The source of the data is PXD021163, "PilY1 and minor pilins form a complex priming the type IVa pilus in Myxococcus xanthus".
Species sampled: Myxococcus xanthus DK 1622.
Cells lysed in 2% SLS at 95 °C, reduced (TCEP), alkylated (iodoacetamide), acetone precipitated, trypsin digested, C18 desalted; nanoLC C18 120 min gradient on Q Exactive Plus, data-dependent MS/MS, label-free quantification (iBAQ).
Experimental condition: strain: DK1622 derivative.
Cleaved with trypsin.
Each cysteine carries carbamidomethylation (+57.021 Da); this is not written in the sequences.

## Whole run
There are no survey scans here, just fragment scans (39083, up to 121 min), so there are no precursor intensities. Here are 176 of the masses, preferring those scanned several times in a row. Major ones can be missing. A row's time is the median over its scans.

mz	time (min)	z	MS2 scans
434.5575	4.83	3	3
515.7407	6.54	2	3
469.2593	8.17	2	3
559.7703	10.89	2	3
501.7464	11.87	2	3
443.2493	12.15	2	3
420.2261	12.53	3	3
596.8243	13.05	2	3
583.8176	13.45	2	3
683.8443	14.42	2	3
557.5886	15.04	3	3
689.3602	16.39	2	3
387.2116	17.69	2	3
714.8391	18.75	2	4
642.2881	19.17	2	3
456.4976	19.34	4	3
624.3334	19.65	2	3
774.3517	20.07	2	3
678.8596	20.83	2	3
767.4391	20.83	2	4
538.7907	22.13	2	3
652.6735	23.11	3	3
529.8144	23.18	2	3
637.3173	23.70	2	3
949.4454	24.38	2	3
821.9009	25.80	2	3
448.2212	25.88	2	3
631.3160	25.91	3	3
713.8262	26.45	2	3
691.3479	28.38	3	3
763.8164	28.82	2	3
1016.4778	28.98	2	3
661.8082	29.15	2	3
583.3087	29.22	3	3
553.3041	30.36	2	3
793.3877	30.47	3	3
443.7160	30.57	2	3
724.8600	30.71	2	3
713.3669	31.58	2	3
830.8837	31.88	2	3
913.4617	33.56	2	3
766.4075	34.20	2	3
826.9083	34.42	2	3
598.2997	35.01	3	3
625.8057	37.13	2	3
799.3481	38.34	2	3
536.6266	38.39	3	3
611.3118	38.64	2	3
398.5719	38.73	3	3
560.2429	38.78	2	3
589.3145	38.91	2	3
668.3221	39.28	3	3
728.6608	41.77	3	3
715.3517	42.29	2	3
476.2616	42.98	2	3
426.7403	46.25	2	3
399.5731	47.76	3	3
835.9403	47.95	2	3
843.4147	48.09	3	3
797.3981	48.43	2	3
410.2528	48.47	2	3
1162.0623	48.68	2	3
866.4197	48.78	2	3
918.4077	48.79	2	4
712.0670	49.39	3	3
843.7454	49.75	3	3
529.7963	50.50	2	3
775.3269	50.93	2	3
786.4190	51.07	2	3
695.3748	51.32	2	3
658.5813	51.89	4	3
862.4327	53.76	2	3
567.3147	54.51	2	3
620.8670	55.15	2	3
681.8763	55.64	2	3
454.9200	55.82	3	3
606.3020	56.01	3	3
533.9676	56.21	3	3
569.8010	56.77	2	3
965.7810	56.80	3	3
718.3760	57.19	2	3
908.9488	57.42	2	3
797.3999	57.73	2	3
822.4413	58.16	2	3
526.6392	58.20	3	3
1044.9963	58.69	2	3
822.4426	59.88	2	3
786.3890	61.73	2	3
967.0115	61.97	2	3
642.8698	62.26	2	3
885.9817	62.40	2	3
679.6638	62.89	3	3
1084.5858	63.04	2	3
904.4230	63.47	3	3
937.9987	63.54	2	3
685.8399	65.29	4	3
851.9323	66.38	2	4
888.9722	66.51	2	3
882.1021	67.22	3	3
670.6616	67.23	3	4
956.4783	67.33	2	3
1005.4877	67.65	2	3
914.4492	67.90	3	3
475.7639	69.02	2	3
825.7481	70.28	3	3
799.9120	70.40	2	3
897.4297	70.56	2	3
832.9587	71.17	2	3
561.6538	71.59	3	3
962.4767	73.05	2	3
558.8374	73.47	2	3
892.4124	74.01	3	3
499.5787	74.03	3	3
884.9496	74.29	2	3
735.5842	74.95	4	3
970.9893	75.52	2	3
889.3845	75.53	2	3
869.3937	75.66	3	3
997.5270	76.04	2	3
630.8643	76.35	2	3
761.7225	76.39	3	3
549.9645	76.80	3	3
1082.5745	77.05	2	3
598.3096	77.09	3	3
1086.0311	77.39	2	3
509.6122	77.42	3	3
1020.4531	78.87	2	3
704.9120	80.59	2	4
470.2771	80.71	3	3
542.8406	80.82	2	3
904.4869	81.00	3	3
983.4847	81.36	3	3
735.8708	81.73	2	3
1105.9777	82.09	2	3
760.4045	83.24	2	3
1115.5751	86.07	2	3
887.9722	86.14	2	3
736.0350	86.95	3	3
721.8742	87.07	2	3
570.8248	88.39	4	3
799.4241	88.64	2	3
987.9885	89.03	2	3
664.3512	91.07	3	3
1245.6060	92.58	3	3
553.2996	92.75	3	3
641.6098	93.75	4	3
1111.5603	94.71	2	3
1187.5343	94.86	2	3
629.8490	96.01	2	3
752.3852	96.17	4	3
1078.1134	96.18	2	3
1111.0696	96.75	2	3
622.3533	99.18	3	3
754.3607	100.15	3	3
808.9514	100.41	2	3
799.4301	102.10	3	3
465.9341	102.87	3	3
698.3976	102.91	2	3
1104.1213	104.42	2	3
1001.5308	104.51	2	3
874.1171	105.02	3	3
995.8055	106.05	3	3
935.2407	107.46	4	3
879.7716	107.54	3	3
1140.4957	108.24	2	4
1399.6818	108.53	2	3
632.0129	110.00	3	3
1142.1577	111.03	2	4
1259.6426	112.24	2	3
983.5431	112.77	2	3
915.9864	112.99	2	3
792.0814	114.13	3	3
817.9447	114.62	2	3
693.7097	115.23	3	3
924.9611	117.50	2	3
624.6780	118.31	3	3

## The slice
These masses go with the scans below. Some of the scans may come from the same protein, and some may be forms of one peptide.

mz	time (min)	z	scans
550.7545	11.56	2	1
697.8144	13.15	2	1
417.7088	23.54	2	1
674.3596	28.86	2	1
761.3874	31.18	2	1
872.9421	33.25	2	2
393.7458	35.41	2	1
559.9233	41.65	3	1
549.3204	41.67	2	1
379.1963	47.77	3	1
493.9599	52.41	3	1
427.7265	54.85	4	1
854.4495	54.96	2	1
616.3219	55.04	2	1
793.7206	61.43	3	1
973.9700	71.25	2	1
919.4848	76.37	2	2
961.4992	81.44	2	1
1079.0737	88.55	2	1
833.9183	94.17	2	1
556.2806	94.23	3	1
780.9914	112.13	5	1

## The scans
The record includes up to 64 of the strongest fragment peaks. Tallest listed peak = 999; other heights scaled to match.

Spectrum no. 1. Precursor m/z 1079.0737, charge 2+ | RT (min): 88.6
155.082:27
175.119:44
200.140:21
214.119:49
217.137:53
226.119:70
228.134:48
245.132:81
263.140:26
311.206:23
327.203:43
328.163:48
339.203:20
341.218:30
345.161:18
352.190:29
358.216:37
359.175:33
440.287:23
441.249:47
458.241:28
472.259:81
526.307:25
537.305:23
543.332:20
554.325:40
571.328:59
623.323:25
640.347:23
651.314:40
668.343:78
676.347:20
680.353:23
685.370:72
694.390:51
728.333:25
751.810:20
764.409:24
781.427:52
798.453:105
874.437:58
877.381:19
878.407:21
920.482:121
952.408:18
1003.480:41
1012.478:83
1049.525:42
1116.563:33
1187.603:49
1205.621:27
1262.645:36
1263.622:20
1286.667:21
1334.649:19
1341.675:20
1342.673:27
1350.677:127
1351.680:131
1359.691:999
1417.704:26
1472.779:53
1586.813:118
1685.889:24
Proposed peptide: MLLNVNIPGGVEPEGYVVTR
Estimated confidence: 0.99
Could also be: -
Source protein: 5'-nucleotidase SurE (surE, Q1D402)
Explained peaks: 175.119 = y1 +R, 694.390 = y6, 920.482 = y8 +PE, 1049.525 = y9 +E, 1205.621 = y11 +GV, 1262.645 = y12 +G, 1359.691 = y13 +P, 680.353 = y13^2+, 1472.779 = y14 +I, 1586.813 = y15 +N, 1685.889 = y16 +V, 245.132 = b2 +ML, 358.216 = b3 +L, 472.259 = b4 +N, 571.328 = b5 +V, 685.370 = b6 +N, 798.453 = b7 +I, 1187.603 = y11-H2O, 1341.675 = y13-H2O, 1342.673 = y13-NH3, 668.343 = b6-NH3, 781.427 = b7-NH3, 217.137 = a2, 543.332 = a5, 155.082 = internal-PG, 200.140 = internal-LN-CO, 214.119 = internal-NV, 228.134 = internal-LN, 263.140 = internal-YV, 327.203 = internal-LNV, 328.163 = internal-NVN, 341.218 = internal-LLN, 440.287 = internal-LLNV, 441.249 = internal-LNVN

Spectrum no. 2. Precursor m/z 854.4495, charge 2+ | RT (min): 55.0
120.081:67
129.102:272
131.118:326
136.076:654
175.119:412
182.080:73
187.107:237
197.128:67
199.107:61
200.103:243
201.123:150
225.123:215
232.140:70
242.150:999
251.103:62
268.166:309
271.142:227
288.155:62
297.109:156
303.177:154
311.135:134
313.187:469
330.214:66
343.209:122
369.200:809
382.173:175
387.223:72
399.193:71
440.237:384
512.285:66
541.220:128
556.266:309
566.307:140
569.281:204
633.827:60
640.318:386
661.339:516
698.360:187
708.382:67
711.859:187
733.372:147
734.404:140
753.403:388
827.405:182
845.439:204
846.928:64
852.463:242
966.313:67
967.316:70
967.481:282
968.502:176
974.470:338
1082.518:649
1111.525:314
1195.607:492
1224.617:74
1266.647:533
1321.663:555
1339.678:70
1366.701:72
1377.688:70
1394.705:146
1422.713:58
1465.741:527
Proposed peptide: VSVTPLHFELTDHGR
Estimated confidence: 0.90
Could also be: -
Source protein: 5'-nucleotidase SurE (surE, Q1D402)
Explained peaks: 175.119 = y1 +R, 232.140 = y2 +G, 369.200 = y3 +H, 698.360 = y6 +LTD, 827.405 = y7 +E, 974.470 = y8 +F, 1111.525 = y9 +H, 556.266 = y9^2+, 1224.617 = y10 +L, 1321.663 = y11 +P, 661.339 = y11^2+, 1422.713 = y12 +T, 711.859 = y12^2+, 187.107 = b2 +VS, 387.223 = b4 +VT, 1339.678 = b12, 268.166 = b3-H2O, 845.439 = p-H2O^2+, 288.155 = internal-SVT, 120.081 = Imm-F
Probable second peptide in the scan: LQAQALDDVLAEHQR (2+, m/z 853.94): 242.150 = b2, 303.177 = y2, 313.187 = b3, 440.237 = y3, 512.285 = b5, 569.281 = y4, 640.318 = y5, 753.403 = y6, 852.463 = y7, 1082.518 = y9, 1195.607 = y10, 1266.647 = y11, 1394.705 = y12, 1465.741 = y13

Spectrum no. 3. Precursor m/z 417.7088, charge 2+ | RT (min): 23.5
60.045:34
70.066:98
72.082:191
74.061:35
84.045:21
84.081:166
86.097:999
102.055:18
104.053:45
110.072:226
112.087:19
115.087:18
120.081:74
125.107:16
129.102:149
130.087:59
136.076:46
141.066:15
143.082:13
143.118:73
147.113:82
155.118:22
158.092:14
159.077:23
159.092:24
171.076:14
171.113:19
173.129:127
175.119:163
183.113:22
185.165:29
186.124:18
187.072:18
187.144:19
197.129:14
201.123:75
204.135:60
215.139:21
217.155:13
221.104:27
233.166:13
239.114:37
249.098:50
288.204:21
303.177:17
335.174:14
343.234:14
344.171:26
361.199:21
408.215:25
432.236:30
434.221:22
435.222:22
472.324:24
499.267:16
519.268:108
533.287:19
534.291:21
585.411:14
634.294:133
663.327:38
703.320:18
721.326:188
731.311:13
Proposed peptide: LSDSAWR
Estimated confidence: 0.99
Could also be: -
Source protein: Kinesin (MXAN_3009, Q1D805)
Explained peaks: 175.119 = y1 +R, 361.199 = y2 +W, 432.236 = y3 +A, 519.268 = y4 +S, 634.294 = y5 +D, 721.326 = y6 +S, 201.123 = b2 +LS, 158.092 = y1-NH3, 344.171 = y2-NH3, 703.320 = y6-H2O, 183.113 = b2-H2O, 173.129 = a2, 141.066 = internal-SA-H2O, 159.077 = internal-SA, 60.045 = Imm-S, 86.097 = Imm-L/I, 112.087 = Imm-R-NH3, 159.092 = Imm-W

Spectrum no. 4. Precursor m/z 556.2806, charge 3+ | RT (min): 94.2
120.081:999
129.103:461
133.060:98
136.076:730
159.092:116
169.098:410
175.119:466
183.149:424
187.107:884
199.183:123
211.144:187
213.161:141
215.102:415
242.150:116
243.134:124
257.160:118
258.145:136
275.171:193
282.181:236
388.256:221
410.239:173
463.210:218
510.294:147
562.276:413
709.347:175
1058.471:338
Proposed peptide: DVAPLLDAYFVQCR
Estimated confidence: 0.90
Could also be: -
Source protein: Kinesin (MXAN_3009, Q1D805)
Explained peaks: 175.119 = y1 +R, 463.210 = y3 +QC, 562.276 = y4 +V, 709.347 = y5 +F, 1058.471 = y8 +DAY, 215.102 = b2 +DV, 187.107 = a2, 258.145 = a3, 169.098 = internal-AP, 183.149 = internal-PL-CO, 211.144 = internal-PL, 282.181 = internal-APL, 510.294 = internal-PLLDA, 120.081 = Imm-F, 136.076 = Imm-Y

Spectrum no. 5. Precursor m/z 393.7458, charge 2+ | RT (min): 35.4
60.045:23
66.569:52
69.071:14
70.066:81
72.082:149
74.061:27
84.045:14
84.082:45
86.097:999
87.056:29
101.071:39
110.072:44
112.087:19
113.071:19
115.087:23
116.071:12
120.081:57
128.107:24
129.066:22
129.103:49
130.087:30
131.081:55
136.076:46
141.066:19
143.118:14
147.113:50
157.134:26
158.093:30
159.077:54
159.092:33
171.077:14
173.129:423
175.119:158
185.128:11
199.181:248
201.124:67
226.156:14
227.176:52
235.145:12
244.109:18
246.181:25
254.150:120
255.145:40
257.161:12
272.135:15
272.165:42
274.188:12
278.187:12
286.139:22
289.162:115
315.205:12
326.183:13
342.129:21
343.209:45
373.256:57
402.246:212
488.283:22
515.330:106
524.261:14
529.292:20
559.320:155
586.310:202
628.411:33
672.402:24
Proposed peptide: GTLILGGR
Estimated confidence: 0.99
Could also be: -
Source protein: Kinesin (MXAN_3009, Q1D805)
Explained peaks: 175.119 = y1 +R, 289.162 = y3 +GG, 402.246 = y4 +L, 515.330 = y5 +I, 628.411 = y6 +L, 159.077 = b2 +GT, 158.093 = y1-NH3, 272.135 = y3-NH3, 141.066 = b2-H2O, 254.150 = b3-H2O, 131.081 = a2, 199.181 = internal-LI-CO, 227.176 = internal-LI, 74.061 = Imm-T, 86.097 = Imm-L/I, 112.087 = Imm-R-NH3

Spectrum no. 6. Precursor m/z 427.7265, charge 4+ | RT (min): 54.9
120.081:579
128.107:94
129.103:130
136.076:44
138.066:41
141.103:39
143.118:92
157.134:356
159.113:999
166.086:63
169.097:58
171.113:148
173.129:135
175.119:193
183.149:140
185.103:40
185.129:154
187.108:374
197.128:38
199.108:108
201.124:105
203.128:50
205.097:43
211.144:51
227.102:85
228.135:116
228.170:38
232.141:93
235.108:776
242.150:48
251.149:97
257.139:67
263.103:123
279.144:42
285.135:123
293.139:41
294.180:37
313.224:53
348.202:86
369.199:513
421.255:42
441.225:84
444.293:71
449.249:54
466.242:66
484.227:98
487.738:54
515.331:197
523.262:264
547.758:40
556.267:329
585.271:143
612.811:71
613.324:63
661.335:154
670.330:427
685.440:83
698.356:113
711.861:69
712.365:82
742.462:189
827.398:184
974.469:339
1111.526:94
The same neutral mass as scan 2, at another charge and at about the same time. Shared peaks include that scan's y3, y6, y7, y8, y9, y9^2+, y11^2+ and y12^2+.
Proposed peptide: VSVTPLHFELTDHGR
Estimated confidence: 0.99
Could also be: -
Source protein: 5'-nucleotidase SurE (surE, Q1D402)
Explained peaks: 175.119 = y1 +R, 232.141 = y2 +G, 369.199 = y3 +H, 185.103 = y3^2+, 484.227 = y4 +D, 585.271 = y5 +T, 293.139 = y5^2+, 698.356 = y6 +L, 827.398 = y7 +E, 974.469 = y8 +F, 487.738 = y8^2+, 1111.526 = y9 +H, 556.267 = y9^2+, 612.811 = y10^2+ +L, 661.335 = y11^2+ +P, 441.225 = y11^3+, 711.861 = y12^2+ +T, 187.108 = b2 +VS, 547.758 = y9-NH3^2+, 169.097 = b2-H2O, 159.113 = a2, 171.113 = internal-TP-CO, 173.129 = internal-VT-CO, 183.149 = internal-PL-CO, 199.108 = internal-TP, 201.124 = internal-VT, 211.144 = internal-PL, 251.149 = internal-LH, 257.139 = internal-HF-CO, 285.135 = internal-HF, 348.202 = internal-PLH, 449.249 = internal-TPLH, 120.081 = Imm-F, 712.365 = y12^2+ isotope

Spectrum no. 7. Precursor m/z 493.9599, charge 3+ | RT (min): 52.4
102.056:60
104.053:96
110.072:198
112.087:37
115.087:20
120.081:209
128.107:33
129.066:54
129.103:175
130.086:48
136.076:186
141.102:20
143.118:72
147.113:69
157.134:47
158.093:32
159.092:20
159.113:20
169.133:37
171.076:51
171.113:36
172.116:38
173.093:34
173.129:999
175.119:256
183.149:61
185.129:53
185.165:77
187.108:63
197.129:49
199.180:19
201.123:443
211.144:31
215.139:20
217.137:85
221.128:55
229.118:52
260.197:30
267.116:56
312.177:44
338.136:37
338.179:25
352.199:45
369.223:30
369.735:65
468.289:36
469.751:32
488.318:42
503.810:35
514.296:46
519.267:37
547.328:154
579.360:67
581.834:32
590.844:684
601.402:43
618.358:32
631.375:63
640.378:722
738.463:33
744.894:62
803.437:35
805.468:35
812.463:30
Proposed peptide: SLVSSALSRPLPPR
Estimated confidence: 0.99
Could also be: -
Source protein: 5'-nucleotidase SurE (surE, Q1D402)
Explained peaks: 175.119 = y1 +R, 369.223 = y3 +PP, 579.360 = y5 +PL, 468.289 = y8^2+ +LSR, 503.810 = y9^2+ +A, 547.328 = y10^2+ +S, 590.844 = y11^2+ +S, 640.378 = y12^2+ +V, 201.123 = b2 +SL, 158.093 = y1-NH3, 352.199 = y3-NH3, 805.468 = y7-NH3, 581.834 = y11-H2O^2+, 631.375 = y12-H2O^2+, 173.129 = a2, 157.134 = internal-AL-CO, 159.113 = internal-VS-CO, 183.149 = internal-PL-CO, 185.129 = internal-AL, 187.108 = internal-VS, 211.144 = internal-PL, 112.087 = Imm-R-NH3

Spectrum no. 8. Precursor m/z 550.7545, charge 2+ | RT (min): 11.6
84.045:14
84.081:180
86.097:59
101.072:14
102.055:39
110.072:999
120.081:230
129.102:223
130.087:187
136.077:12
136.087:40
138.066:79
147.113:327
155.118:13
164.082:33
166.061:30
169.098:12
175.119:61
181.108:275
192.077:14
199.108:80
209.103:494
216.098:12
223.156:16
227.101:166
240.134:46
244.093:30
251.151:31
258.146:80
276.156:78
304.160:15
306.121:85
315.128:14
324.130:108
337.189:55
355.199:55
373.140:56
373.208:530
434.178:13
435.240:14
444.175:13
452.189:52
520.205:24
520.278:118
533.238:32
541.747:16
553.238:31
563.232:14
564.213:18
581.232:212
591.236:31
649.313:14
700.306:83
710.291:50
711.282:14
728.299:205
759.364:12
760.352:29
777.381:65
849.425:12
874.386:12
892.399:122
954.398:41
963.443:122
Proposed peptide: none found

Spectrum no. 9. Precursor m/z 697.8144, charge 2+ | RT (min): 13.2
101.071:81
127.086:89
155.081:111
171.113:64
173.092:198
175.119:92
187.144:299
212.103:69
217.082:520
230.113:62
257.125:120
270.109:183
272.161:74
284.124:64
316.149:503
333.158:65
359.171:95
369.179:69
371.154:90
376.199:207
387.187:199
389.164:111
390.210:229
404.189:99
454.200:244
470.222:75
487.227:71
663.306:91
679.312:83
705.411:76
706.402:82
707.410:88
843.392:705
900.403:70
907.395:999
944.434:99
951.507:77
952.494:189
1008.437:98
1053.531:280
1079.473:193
Proposed peptide: TDVATPM[+15.9949]TGDSQR
Estimated confidence: 0.99
Could also be: -
Source protein: Kinesin (MXAN_3009, Q1D805)
Explained peaks: 175.119 = y1 +R, 390.210 = y3 +SQ, 663.306 = y6 +TGD, 907.395 = y8 +PM[+15.9949], 454.200 = y8^2+, 1008.437 = y9 +T, 1079.473 = y10 +A, 217.082 = b2 +TD, 316.149 = b3 +V, 387.187 = b4 +A, 487.227 = y4-H2O, 843.392 = y8-CH4SO, 369.179 = b4-H2O, 470.222 = b5-H2O, 155.081 = internal-AT-H2O, 171.113 = internal-VA, 173.092 = internal-AT, 272.161 = internal-VAT, 101.071 = Imm-Q

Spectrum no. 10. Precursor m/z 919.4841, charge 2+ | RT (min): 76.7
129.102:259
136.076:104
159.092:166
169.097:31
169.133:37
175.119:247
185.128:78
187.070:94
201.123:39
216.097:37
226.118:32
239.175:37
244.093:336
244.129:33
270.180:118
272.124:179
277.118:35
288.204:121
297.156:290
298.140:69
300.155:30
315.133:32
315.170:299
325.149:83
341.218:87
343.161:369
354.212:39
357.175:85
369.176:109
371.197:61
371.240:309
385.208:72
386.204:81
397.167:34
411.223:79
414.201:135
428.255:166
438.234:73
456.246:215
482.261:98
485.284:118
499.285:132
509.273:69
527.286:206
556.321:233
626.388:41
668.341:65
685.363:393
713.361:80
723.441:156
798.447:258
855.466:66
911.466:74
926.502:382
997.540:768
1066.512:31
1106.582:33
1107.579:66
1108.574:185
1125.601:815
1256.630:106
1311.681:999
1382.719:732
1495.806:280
Proposed peptide: ADGVLAWQAQLEANPVR
Estimated confidence: 0.99
Could also be: -
Source protein: Kinesin (MXAN_3009, Q1D805)
Explained peaks: 175.119 = y1 +R, 371.240 = y3 +PV, 485.284 = y4 +N, 556.321 = y5 +A, 685.363 = y6 +E, 798.447 = y7 +L, 926.502 = y8 +Q, 997.540 = y9 +A, 1125.601 = y10 +Q, 1311.681 = y11 +W, 1382.719 = y12 +A, 1495.806 = y13 +L, 187.070 = b2 +AD, 244.093 = b3 +G, 343.161 = b4 +V, 456.246 = b5 +L, 527.286 = b6 +A, 713.361 = b7 +W, 354.212 = y3-NH3, 668.341 = y6-NH3, 1108.574 = y10-NH3, 325.149 = b4-H2O, 438.234 = b5-H2O, 509.273 = b6-H2O, 216.097 = a3, 499.285 = a6, 185.128 = internal-LA, 270.180 = internal-GVL, 272.124 = internal-DGV, 341.218 = internal-GVLA, 385.208 = internal-DGVL, 159.092 = Imm-W

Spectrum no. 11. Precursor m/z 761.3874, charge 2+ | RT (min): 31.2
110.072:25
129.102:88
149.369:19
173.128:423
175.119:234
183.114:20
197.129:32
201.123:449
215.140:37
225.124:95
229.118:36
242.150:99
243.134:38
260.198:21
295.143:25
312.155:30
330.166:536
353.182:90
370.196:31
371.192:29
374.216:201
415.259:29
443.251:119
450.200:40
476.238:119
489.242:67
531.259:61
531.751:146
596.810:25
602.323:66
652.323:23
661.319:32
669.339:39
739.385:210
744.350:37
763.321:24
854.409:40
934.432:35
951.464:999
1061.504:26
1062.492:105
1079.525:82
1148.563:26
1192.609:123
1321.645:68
Proposed peptide: TVELQPDHIDAQR
Estimated confidence: 0.99
Could also be: -
Source protein: PT repeat/DnaJ domain/tetratricopeptide repeat protein (MXAN_1106, Q1DDA7)
Explained peaks: 175.119 = y1 +R, 374.216 = y3 +AQ, 489.242 = y4 +D, 602.323 = y5 +I, 739.385 = y6 +H, 370.196 = y6^2+, 854.409 = y7 +D, 951.464 = y8 +P, 476.238 = y8^2+, 1079.525 = y9 +Q, 1192.609 = y10 +L, 596.810 = y10^2+, 1321.645 = y11 +E, 201.123 = b2 +TV, 330.166 = b3 +E, 443.251 = b4 +L, 1148.563 = b10, 934.432 = y8-NH3, 1061.504 = y9-H2O, 1062.492 = y9-NH3, 531.259 = y9-H2O^2+, 531.751 = y9-NH3^2+, 652.323 = y11-H2O^2+, 183.114 = b2-H2O, 312.155 = b3-H2O, 173.128 = a2, 215.140 = internal-EL-CO, 225.124 = internal-EL-H2O, 229.118 = internal-VE, 242.150 = internal-LQ, 243.134 = internal-EL, 353.182 = internal-ELQ-H2O, 371.192 = internal-ELQ, 110.072 = Imm-H

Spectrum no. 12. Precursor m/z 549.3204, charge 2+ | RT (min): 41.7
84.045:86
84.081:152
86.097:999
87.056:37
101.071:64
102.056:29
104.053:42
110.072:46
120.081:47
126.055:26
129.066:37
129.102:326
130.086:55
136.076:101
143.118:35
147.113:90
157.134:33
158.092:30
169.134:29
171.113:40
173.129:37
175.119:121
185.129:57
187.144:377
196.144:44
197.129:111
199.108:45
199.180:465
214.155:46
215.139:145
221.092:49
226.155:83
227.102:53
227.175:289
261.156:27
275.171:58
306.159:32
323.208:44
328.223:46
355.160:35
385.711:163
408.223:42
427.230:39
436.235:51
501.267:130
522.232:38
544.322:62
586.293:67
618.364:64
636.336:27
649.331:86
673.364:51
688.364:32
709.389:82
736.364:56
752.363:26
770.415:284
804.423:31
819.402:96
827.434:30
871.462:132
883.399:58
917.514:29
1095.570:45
Proposed peptide: LLTPEQLQR
Estimated confidence: 0.99
Could also be: -
Source protein: PT repeat/DnaJ domain/tetratricopeptide repeat protein (MXAN_1106, Q1DDA7)
Explained peaks: 175.119 = y1 +R, 544.322 = y4 +QLQ, 673.364 = y5 +E, 770.415 = y6 +P, 385.711 = y6^2+, 871.462 = y7 +T, 436.235 = y7^2+, 227.175 = b2 +LL, 328.223 = b3 +T, 158.092 = y1-NH3, 427.230 = y7-H2O^2+, 199.180 = a2, 171.113 = internal-TP-CO, 187.144 = internal-LT-CO, 197.129 = internal-LT-H2O, 199.108 = internal-TP, 215.139 = internal-LT, 227.102 = internal-PE, 355.160 = internal-PEQ, 84.045 = Imm-E-H2O, 86.097 = Imm-L/I, 101.071 = Imm-Q, 102.056 = Imm-E

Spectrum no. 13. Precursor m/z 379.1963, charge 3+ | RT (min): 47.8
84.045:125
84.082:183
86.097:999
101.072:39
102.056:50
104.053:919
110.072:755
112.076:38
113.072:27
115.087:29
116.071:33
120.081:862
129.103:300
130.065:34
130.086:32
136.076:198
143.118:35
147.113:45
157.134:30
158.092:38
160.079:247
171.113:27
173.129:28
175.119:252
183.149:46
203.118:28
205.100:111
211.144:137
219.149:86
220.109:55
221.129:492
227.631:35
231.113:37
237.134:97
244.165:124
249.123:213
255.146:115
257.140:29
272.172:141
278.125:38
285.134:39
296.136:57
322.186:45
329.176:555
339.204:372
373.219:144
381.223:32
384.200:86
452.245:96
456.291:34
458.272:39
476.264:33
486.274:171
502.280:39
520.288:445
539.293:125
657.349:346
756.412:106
Proposed peptide: MTFVHFTPR
Estimated confidence: 0.99
Could also be: -
Source protein: Lipoprotein (MXAN_0447, Q1DF56)
Explained peaks: 175.119 = y1 +R, 272.172 = y2 +P, 373.219 = y3 +T, 520.288 = y4 +F, 657.349 = y5 +H, 329.176 = y5^2+, 756.412 = y6 +V, 452.245 = y7^2+ +F, 158.092 = y1-NH3, 255.146 = y2-NH3, 502.280 = y4-H2O, 205.100 = a2, 221.129 = internal-TF-CO, 231.113 = internal-TF-H2O, 237.134 = internal-VH, 249.123 = internal-TF, 257.140 = internal-HF-CO, 285.134 = internal-HF, 384.200 = internal-FVH, 104.053 = Imm-M, 110.072 = Imm-H, 120.081 = Imm-F

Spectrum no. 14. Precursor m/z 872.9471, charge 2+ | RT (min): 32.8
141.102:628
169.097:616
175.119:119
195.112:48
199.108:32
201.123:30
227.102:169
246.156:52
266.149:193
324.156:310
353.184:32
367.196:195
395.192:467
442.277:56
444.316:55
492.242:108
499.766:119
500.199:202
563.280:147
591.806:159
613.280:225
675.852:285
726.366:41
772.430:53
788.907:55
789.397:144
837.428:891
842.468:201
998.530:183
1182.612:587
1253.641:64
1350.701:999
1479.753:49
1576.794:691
Proposed peptide: APPEPAPSPEATSAPVAR
Estimated confidence: 0.99
Could also be: -
Source protein: Protein-glutamate methylesterase/protein-glutamine glutaminase 5 (cheB5, Q1CWZ9)
Explained peaks: 175.119 = y1 +R, 246.156 = y2 +A, 442.277 = y4 +PV, 772.430 = y8, 998.530 = y10 +PE, 499.766 = y10^2+, 1182.612 = y12 +PS, 591.806 = y12^2+, 1253.641 = y13 +A, 1350.701 = y14 +P, 675.852 = y14^2+, 1479.753 = y15 +E, 1576.794 = y16 +P, 788.907 = y16^2+, 837.428 = y17^2+ +P, 169.097 = b2 +AP, 266.149 = b3 +P, 395.192 = b4 +E, 492.242 = b5 +P, 563.280 = b6 +A, 141.102 = a2, 367.196 = a4, 195.112 = internal-PP, 199.108 = internal-PE-CO, 227.102 = internal-PE, 324.156 = internal-PPE, 353.184 = internal-PAPS

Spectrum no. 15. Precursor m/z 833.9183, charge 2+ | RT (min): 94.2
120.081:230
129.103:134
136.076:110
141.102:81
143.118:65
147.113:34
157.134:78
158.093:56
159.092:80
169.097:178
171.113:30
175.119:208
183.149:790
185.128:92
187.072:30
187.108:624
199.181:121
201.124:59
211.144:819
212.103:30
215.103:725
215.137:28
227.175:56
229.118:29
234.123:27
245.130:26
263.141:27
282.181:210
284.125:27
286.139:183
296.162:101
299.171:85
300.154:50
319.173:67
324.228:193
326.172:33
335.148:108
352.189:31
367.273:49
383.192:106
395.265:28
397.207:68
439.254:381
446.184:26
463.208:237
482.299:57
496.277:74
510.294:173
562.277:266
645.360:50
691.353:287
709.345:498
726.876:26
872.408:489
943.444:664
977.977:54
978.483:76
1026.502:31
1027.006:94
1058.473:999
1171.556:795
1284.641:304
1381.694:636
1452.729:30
The same neutral mass as scan 4, at another charge and at about the same time. The peaks in common include scan 4's b2, y1, y3, y4, y5 and y8.
Proposed peptide: DVAPLLDAYFVQCR
Estimated confidence: 0.99
Could also be: -
Source protein: Kinesin (MXAN_3009, Q1D805)
Explained peaks: 175.119 = y1 +R, 335.148 = y2 +C, 463.208 = y3 +Q, 562.277 = y4 +V, 709.345 = y5 +F, 872.408 = y6 +Y, 943.444 = y7 +A, 1058.473 = y8 +D, 1171.556 = y9 +L, 1284.641 = y10 +L, 1381.694 = y11 +P, 691.353 = y11^2+, 1452.729 = y12 +A, 726.876 = y12^2+, 215.103 = b2 +DV, 286.139 = b3 +A, 383.192 = b4 +P, 496.277 = b5 +L, 158.093 = y1-NH3, 446.184 = y3-NH3, 187.108 = a2, 141.102 = internal-AP-CO, 143.118 = internal-VA-CO, 169.097 = internal-AP, 171.113 = internal-VA, 183.149 = internal-PL-CO, 187.072 = internal-DA, 199.181 = internal-LL-CO, 201.124 = internal-LD-CO, 211.144 = internal-PL, 227.175 = internal-LL, 229.118 = internal-LD, 282.181 = internal-APL, 300.154 = internal-LDA, 324.228 = internal-PLL, 395.265 = internal-APLL, 439.254 = internal-PLLD, 510.294 = internal-PLLDA, 120.081 = Imm-F, 136.076 = Imm-Y

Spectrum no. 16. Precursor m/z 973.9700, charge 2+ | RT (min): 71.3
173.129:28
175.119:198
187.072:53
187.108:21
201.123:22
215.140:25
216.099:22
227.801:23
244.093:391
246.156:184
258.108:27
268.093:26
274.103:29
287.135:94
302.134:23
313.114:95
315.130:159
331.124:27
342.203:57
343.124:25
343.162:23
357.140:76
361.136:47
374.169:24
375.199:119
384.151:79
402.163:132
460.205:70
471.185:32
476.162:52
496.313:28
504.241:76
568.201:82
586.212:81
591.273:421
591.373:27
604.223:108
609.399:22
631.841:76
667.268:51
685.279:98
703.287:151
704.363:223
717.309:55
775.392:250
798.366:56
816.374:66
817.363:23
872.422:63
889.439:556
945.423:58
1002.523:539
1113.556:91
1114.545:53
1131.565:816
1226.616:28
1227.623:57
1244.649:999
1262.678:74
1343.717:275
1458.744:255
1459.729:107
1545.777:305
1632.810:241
Proposed peptide: GADASSDVLELNALSEEAR
Estimated confidence: 0.99
Could also be: -
Source protein: Kinesin (MXAN_3009, Q1D805)
Explained peaks: 175.119 = y1 +R, 246.156 = y2 +A, 375.199 = y3 +E, 504.241 = y4 +E, 591.273 = y5 +S, 704.363 = y6 +L, 775.392 = y7 +A, 889.439 = y8 +N, 1002.523 = y9 +L, 1131.565 = y10 +E, 1244.649 = y11 +L, 1343.717 = y12 +V, 1458.744 = y13 +D, 1545.777 = y14 +S, 1632.810 = y15 +S, 244.093 = b3 +GAD, 315.130 = b4 +A, 402.163 = b5 +S, 604.223 = b7 +SD, 703.287 = b8 +V, 816.374 = b9 +L, 945.423 = b10 +E, 1113.556 = y10-H2O, 1114.545 = y10-NH3, 1227.623 = y11-NH3, 384.151 = b5-H2O, 471.185 = b6-H2O, 586.212 = b7-H2O, 685.279 = b8-H2O, 798.366 = b9-H2O, 216.099 = a3, 287.135 = a4, 374.169 = a5, 173.129 = internal-LS-CO, 187.072 = internal-AD, 201.123 = internal-LS, 258.108 = internal-ADA, 274.103 = internal-DAS, 302.134 = internal-SDV, 342.203 = internal-VLE, 361.136 = internal-DASS

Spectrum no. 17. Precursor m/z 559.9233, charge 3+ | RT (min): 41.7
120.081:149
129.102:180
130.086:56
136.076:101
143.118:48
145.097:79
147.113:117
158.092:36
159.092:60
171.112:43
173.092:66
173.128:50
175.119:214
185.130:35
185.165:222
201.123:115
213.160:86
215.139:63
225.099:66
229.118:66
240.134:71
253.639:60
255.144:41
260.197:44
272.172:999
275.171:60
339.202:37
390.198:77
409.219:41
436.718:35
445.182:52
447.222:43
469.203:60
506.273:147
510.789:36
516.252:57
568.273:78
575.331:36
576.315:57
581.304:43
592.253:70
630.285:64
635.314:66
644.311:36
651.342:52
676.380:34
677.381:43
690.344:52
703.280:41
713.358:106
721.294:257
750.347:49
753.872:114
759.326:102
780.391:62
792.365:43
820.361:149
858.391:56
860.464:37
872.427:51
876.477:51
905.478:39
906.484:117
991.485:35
Proposed peptide: HSYGFEVVENEDPR
Estimated confidence: 0.99
Could also be: -
Source protein: 5'-nucleotidase SurE (surE, Q1D402)
Explained peaks: 175.119 = y1 +R, 272.172 = y2 +P, 630.285 = y5 +NED, 759.326 = y6 +E, 858.391 = y7 +V, 225.099 = b2 +HS, 445.182 = b4 +YG, 592.253 = b5 +F, 721.294 = b6 +E, 820.361 = b7 +V, 158.092 = y1-NH3, 255.144 = y2-NH3, 703.280 = b6-H2O, 792.365 = a7, 201.123 = internal-EV-CO, 229.118 = internal-EV, 120.081 = Imm-F, 136.076 = Imm-Y

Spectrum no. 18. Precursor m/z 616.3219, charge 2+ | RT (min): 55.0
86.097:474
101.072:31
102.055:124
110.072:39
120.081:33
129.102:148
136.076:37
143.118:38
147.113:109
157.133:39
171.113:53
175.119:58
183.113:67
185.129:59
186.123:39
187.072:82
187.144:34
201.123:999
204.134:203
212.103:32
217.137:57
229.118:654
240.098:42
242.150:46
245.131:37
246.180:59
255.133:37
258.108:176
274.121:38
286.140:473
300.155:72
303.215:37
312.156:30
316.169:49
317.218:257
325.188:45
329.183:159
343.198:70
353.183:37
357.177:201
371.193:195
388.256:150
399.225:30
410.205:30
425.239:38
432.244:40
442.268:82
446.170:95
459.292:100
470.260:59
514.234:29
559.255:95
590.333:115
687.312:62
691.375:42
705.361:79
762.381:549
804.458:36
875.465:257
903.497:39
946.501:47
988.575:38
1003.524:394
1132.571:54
Proposed peptide: VEGALGDMAALGK
Estimated confidence: 0.99
Could also be: -
Source protein: Kinesin (MXAN_3009, Q1D805)
Explained peaks: 147.113 = y1 +K, 204.134 = y2 +G, 317.218 = y3 +L, 388.256 = y4 +A, 459.292 = y5 +A, 590.333 = y6 +M, 705.361 = y7 +D, 353.183 = y7^2+, 762.381 = y8 +G, 875.465 = y9 +L, 946.501 = y10 +A, 1003.524 = y11 +G, 1132.571 = y12 +E, 229.118 = b2 +VE, 286.140 = b3 +G, 357.177 = b4 +A, 470.260 = b5 +L, 129.102 = y1-H2O, 186.123 = y2-H2O, 442.268 = y5-NH3, 201.123 = a2, 329.183 = a4, 143.118 = internal-LG-CO, 157.133 = internal-AL-CO, 171.113 = internal-LG, 185.129 = internal-AL, 187.072 = internal-EG, 240.098 = internal-EGA-H2O, 242.150 = internal-GAL, 258.108 = internal-EGA, 274.121 = internal-MAA, 371.193 = internal-EGAL, 86.097 = Imm-L/I, 102.055 = Imm-E

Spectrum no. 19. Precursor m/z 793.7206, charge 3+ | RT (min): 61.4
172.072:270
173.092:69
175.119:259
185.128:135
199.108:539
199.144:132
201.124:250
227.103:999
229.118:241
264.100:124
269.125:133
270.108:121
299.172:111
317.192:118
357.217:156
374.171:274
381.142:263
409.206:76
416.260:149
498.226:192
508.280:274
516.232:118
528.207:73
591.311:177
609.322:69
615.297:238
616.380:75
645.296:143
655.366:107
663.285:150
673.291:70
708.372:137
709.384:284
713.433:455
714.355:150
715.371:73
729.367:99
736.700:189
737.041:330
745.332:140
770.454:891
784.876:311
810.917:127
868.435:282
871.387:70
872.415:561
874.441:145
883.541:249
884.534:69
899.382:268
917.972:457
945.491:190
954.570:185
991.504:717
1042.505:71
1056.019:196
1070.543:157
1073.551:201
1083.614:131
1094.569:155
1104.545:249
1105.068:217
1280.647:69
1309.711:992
Proposed peptide: GNPEFVDSSHPEEALGPSLVAAR
Estimated confidence: 0.90
Could also be: -
Source protein: PT repeat/DnaJ domain/tetratricopeptide repeat protein (MXAN_1106, Q1DDA7)
Explained peaks: 175.119 = y1 +R, 317.192 = y3 +AA, 416.260 = y4 +V, 616.380 = y6 +SL, 713.433 = y7 +P, 357.217 = y7^2+, 770.454 = y8 +G, 883.541 = y9 +L, 954.570 = y10 +A, 1083.614 = y11 +E, 1309.711 = y13 +PE, 655.366 = y13^2+, 810.917 = y16^2+ +SSH, 868.435 = y17^2+ +D, 917.972 = y18^2+ +V, 991.504 = y19^2+ +F, 1056.019 = y20^2+ +E, 1104.545 = y21^2+ +P, 736.700 = y21^3+, 172.072 = b2 +GN, 269.125 = b3 +P, 715.371 = y14-NH3^2+, 381.142 = b4-NH3, 528.207 = b5-NH3, 185.128 = internal-AL, 199.108 = internal-PE-CO, 201.124 = internal-SL, 227.103 = internal-PE, 374.171 = internal-PEF, 737.041 = y21^3+ isotope

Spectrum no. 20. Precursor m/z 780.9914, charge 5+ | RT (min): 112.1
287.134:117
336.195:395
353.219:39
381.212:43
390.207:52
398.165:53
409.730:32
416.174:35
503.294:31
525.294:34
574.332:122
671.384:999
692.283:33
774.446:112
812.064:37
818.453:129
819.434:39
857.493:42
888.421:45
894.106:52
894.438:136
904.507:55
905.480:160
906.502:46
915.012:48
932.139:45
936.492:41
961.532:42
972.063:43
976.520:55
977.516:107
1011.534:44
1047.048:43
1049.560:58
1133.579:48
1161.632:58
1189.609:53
Proposed peptide: ETGQN[+0.9840]GDGIVAPEHLSEHLRPLAQELMASFPALTNR with an M+1 precursor
Estimated confidence: 0.80
Could also be: ETGQNGDGIVAPEHLSEHLRPLAQ[+0.9840]ELMASFPALTNR with an M+1 precursor (confidence 0.05); other (confidence 0.15)
Source protein: Kinesin (MXAN_3009, Q1D805)
Explained peaks under the best match: 390.207 = y3 +TNR, 503.294 = y4 +L, 574.332 = y5 +A, 671.384 = y6 +P, 336.195 = y6^2+, 818.453 = y7 +F, 409.730 = y7^2+, 905.480 = y8 +S, 976.520 = y9 +A, 416.174 = b4, 894.106 = b25^3+, 398.165 = b4-H2O, 287.134 = internal-TGQ, 894.438 = b25^3+ isotope, 977.516 = y9 isotope

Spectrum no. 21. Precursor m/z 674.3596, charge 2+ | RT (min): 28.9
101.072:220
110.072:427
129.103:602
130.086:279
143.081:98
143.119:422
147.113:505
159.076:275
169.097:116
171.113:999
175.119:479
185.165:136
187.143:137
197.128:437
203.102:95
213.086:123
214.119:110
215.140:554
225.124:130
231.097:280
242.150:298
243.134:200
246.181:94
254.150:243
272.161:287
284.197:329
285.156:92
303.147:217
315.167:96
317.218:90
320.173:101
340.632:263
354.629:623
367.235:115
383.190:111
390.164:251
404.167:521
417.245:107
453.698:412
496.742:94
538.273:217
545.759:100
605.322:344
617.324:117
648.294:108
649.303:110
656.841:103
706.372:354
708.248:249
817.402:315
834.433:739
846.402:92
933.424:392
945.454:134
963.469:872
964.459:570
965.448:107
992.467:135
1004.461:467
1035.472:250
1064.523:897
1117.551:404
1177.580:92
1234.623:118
Proposed peptide: LGLTEQTNSSAVK
Estimated confidence: 0.99
Could also be: -
Source protein: PT repeat/DnaJ domain/tetratricopeptide repeat protein (MXAN_1106, Q1DDA7)
Explained peaks: 147.113 = y1 +K, 246.181 = y2 +V, 317.218 = y3 +A, 605.322 = y6 +NSS, 706.372 = y7 +T, 834.433 = y8 +Q, 963.469 = y9 +E, 1064.523 = y10 +T, 1234.623 = y12 +GL, 171.113 = b2 +LG, 284.197 = b3 +L, 129.103 = y1-H2O, 130.086 = y1-NH3, 817.402 = y8-NH3, 945.454 = y9-H2O, 367.235 = b4-H2O, 143.119 = a2, 254.150 = internal-GLT-H2O, 272.161 = internal-GLT, 390.164 = internal-TNSS, 101.072 = Imm-Q

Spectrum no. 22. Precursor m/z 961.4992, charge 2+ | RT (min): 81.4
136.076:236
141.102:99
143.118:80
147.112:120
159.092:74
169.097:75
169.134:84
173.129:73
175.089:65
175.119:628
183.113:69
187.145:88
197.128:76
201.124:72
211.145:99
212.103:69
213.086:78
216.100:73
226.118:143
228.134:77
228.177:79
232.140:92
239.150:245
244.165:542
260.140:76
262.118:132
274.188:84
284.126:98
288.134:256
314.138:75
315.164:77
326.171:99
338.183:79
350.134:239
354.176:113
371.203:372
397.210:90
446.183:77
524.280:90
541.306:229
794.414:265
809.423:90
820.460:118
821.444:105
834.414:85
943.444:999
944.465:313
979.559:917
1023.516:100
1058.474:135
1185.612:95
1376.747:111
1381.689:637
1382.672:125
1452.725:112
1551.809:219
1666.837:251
Against scan 15, the neutral mass is about 255.16 Da heavier. Recurring here: scan 15's y1, y7, y8, y11 and y12. Moved by the same mass: that scan's b3 to 541.306 (b5 here).
Proposed peptide: VRDVAPLLDAYFVQCR
Estimated confidence: 0.90
Could also be: -
Source protein: Kinesin (MXAN_3009, Q1D805)
Explained peaks: 175.119 = y1 +R, 943.444 = y7, 1058.474 = y8 +D, 1381.689 = y11 +PLL, 1452.725 = y12 +A, 1551.809 = y13 +V, 1666.837 = y14 +D, 371.203 = b3 +VRD, 541.306 = b5 +VA, 979.559 = b9, 446.183 = y3-NH3, 239.150 = b2-NH3, 354.176 = b3-NH3, 524.280 = b5-NH3, 141.102 = internal-AP-CO, 169.097 = internal-AP, 211.145 = internal-PL, 228.134 = internal-VQ, 350.134 = internal-DAY, 136.076 = Imm-Y

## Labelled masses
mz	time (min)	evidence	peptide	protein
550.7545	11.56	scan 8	no label	-
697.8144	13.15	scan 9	TDVATPM[+15.9949]TGDSQR	Kinesin (Q1D805)
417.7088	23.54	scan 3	LSDSAWR	Kinesin (Q1D805)
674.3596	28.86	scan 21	LGLTEQTNSSAVK	PT repeat/DnaJ domain/tetratricopeptide repeat protein (Q1DDA7)
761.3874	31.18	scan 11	TVELQPDHIDAQR	PT repeat/DnaJ domain/tetratricopeptide repeat protein (Q1DDA7)
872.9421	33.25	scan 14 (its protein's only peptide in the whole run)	APPEPAPSPEATSAPVAR	cheB5 (rests on one peptide)
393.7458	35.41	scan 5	GTLILGGR	Kinesin (Q1D805)
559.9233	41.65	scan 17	HSYGFEVVENEDPR	surE
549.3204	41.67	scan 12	LLTPEQLQR	PT repeat/DnaJ domain/tetratricopeptide repeat protein (Q1DDA7)
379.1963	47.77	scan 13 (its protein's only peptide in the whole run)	MTFVHFTPR	Lipoprotein (Q1DF56) (rests on one peptide)
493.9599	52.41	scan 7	SLVSSALSRPLPPR	surE
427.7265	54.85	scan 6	VSVTPLHFELTDHGR	surE
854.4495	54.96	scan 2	VSVTPLHFELTDHGR	surE
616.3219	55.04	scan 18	VEGALGDMAALGK	Kinesin (Q1D805)
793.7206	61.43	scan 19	GNPEFVDSSHPEEALGPSLVAAR	PT repeat/DnaJ domain/tetratricopeptide repeat protein (Q1DDA7)
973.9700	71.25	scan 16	GADASSDVLELNALSEEAR	Kinesin (Q1D805)
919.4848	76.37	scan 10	ADGVLAWQAQLEANPVR	Kinesin (Q1D805)
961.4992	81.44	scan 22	VRDVAPLLDAYFVQCR	Kinesin (Q1D805)
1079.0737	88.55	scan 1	MLLNVNIPGGVEPEGYVVTR	surE
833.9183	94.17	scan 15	DVAPLLDAYFVQCR	Kinesin (Q1D805)
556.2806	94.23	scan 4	DVAPLLDAYFVQCR	Kinesin (Q1D805)
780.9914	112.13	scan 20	ETGQN[+0.9840]GDGIVAPEHLSEHLRPLAQELMASFPALTNR with an M+1 precursor (uncertain)	Kinesin (Q1D805)

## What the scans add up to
- Scans 1, 2, 6, 7 and 17: 4 peptides of 5'-nucleotidase SurE (surE, Q1D402). These scans cover residues 147-180, 184-197 and 228-242 of its 262 residues.
- Scans 3, 4, 5, 9, 10, 15, 16, 18, 20 and 22: 9 peptides of Kinesin (MXAN_3009, Q1D805). These scans cover residues 90-108, 143-178, 223-238, 257-269, 304-323, 329-345 and 417-424 of its 760 residues.
- Scans 11, 12, 19 and 21: 4 peptides of PT repeat/DnaJ domain/tetratricopeptide repeat protein (MXAN_1106, Q1DDA7). These scans cover residues 282-313, 689-701 and 871-883 of its 892 residues.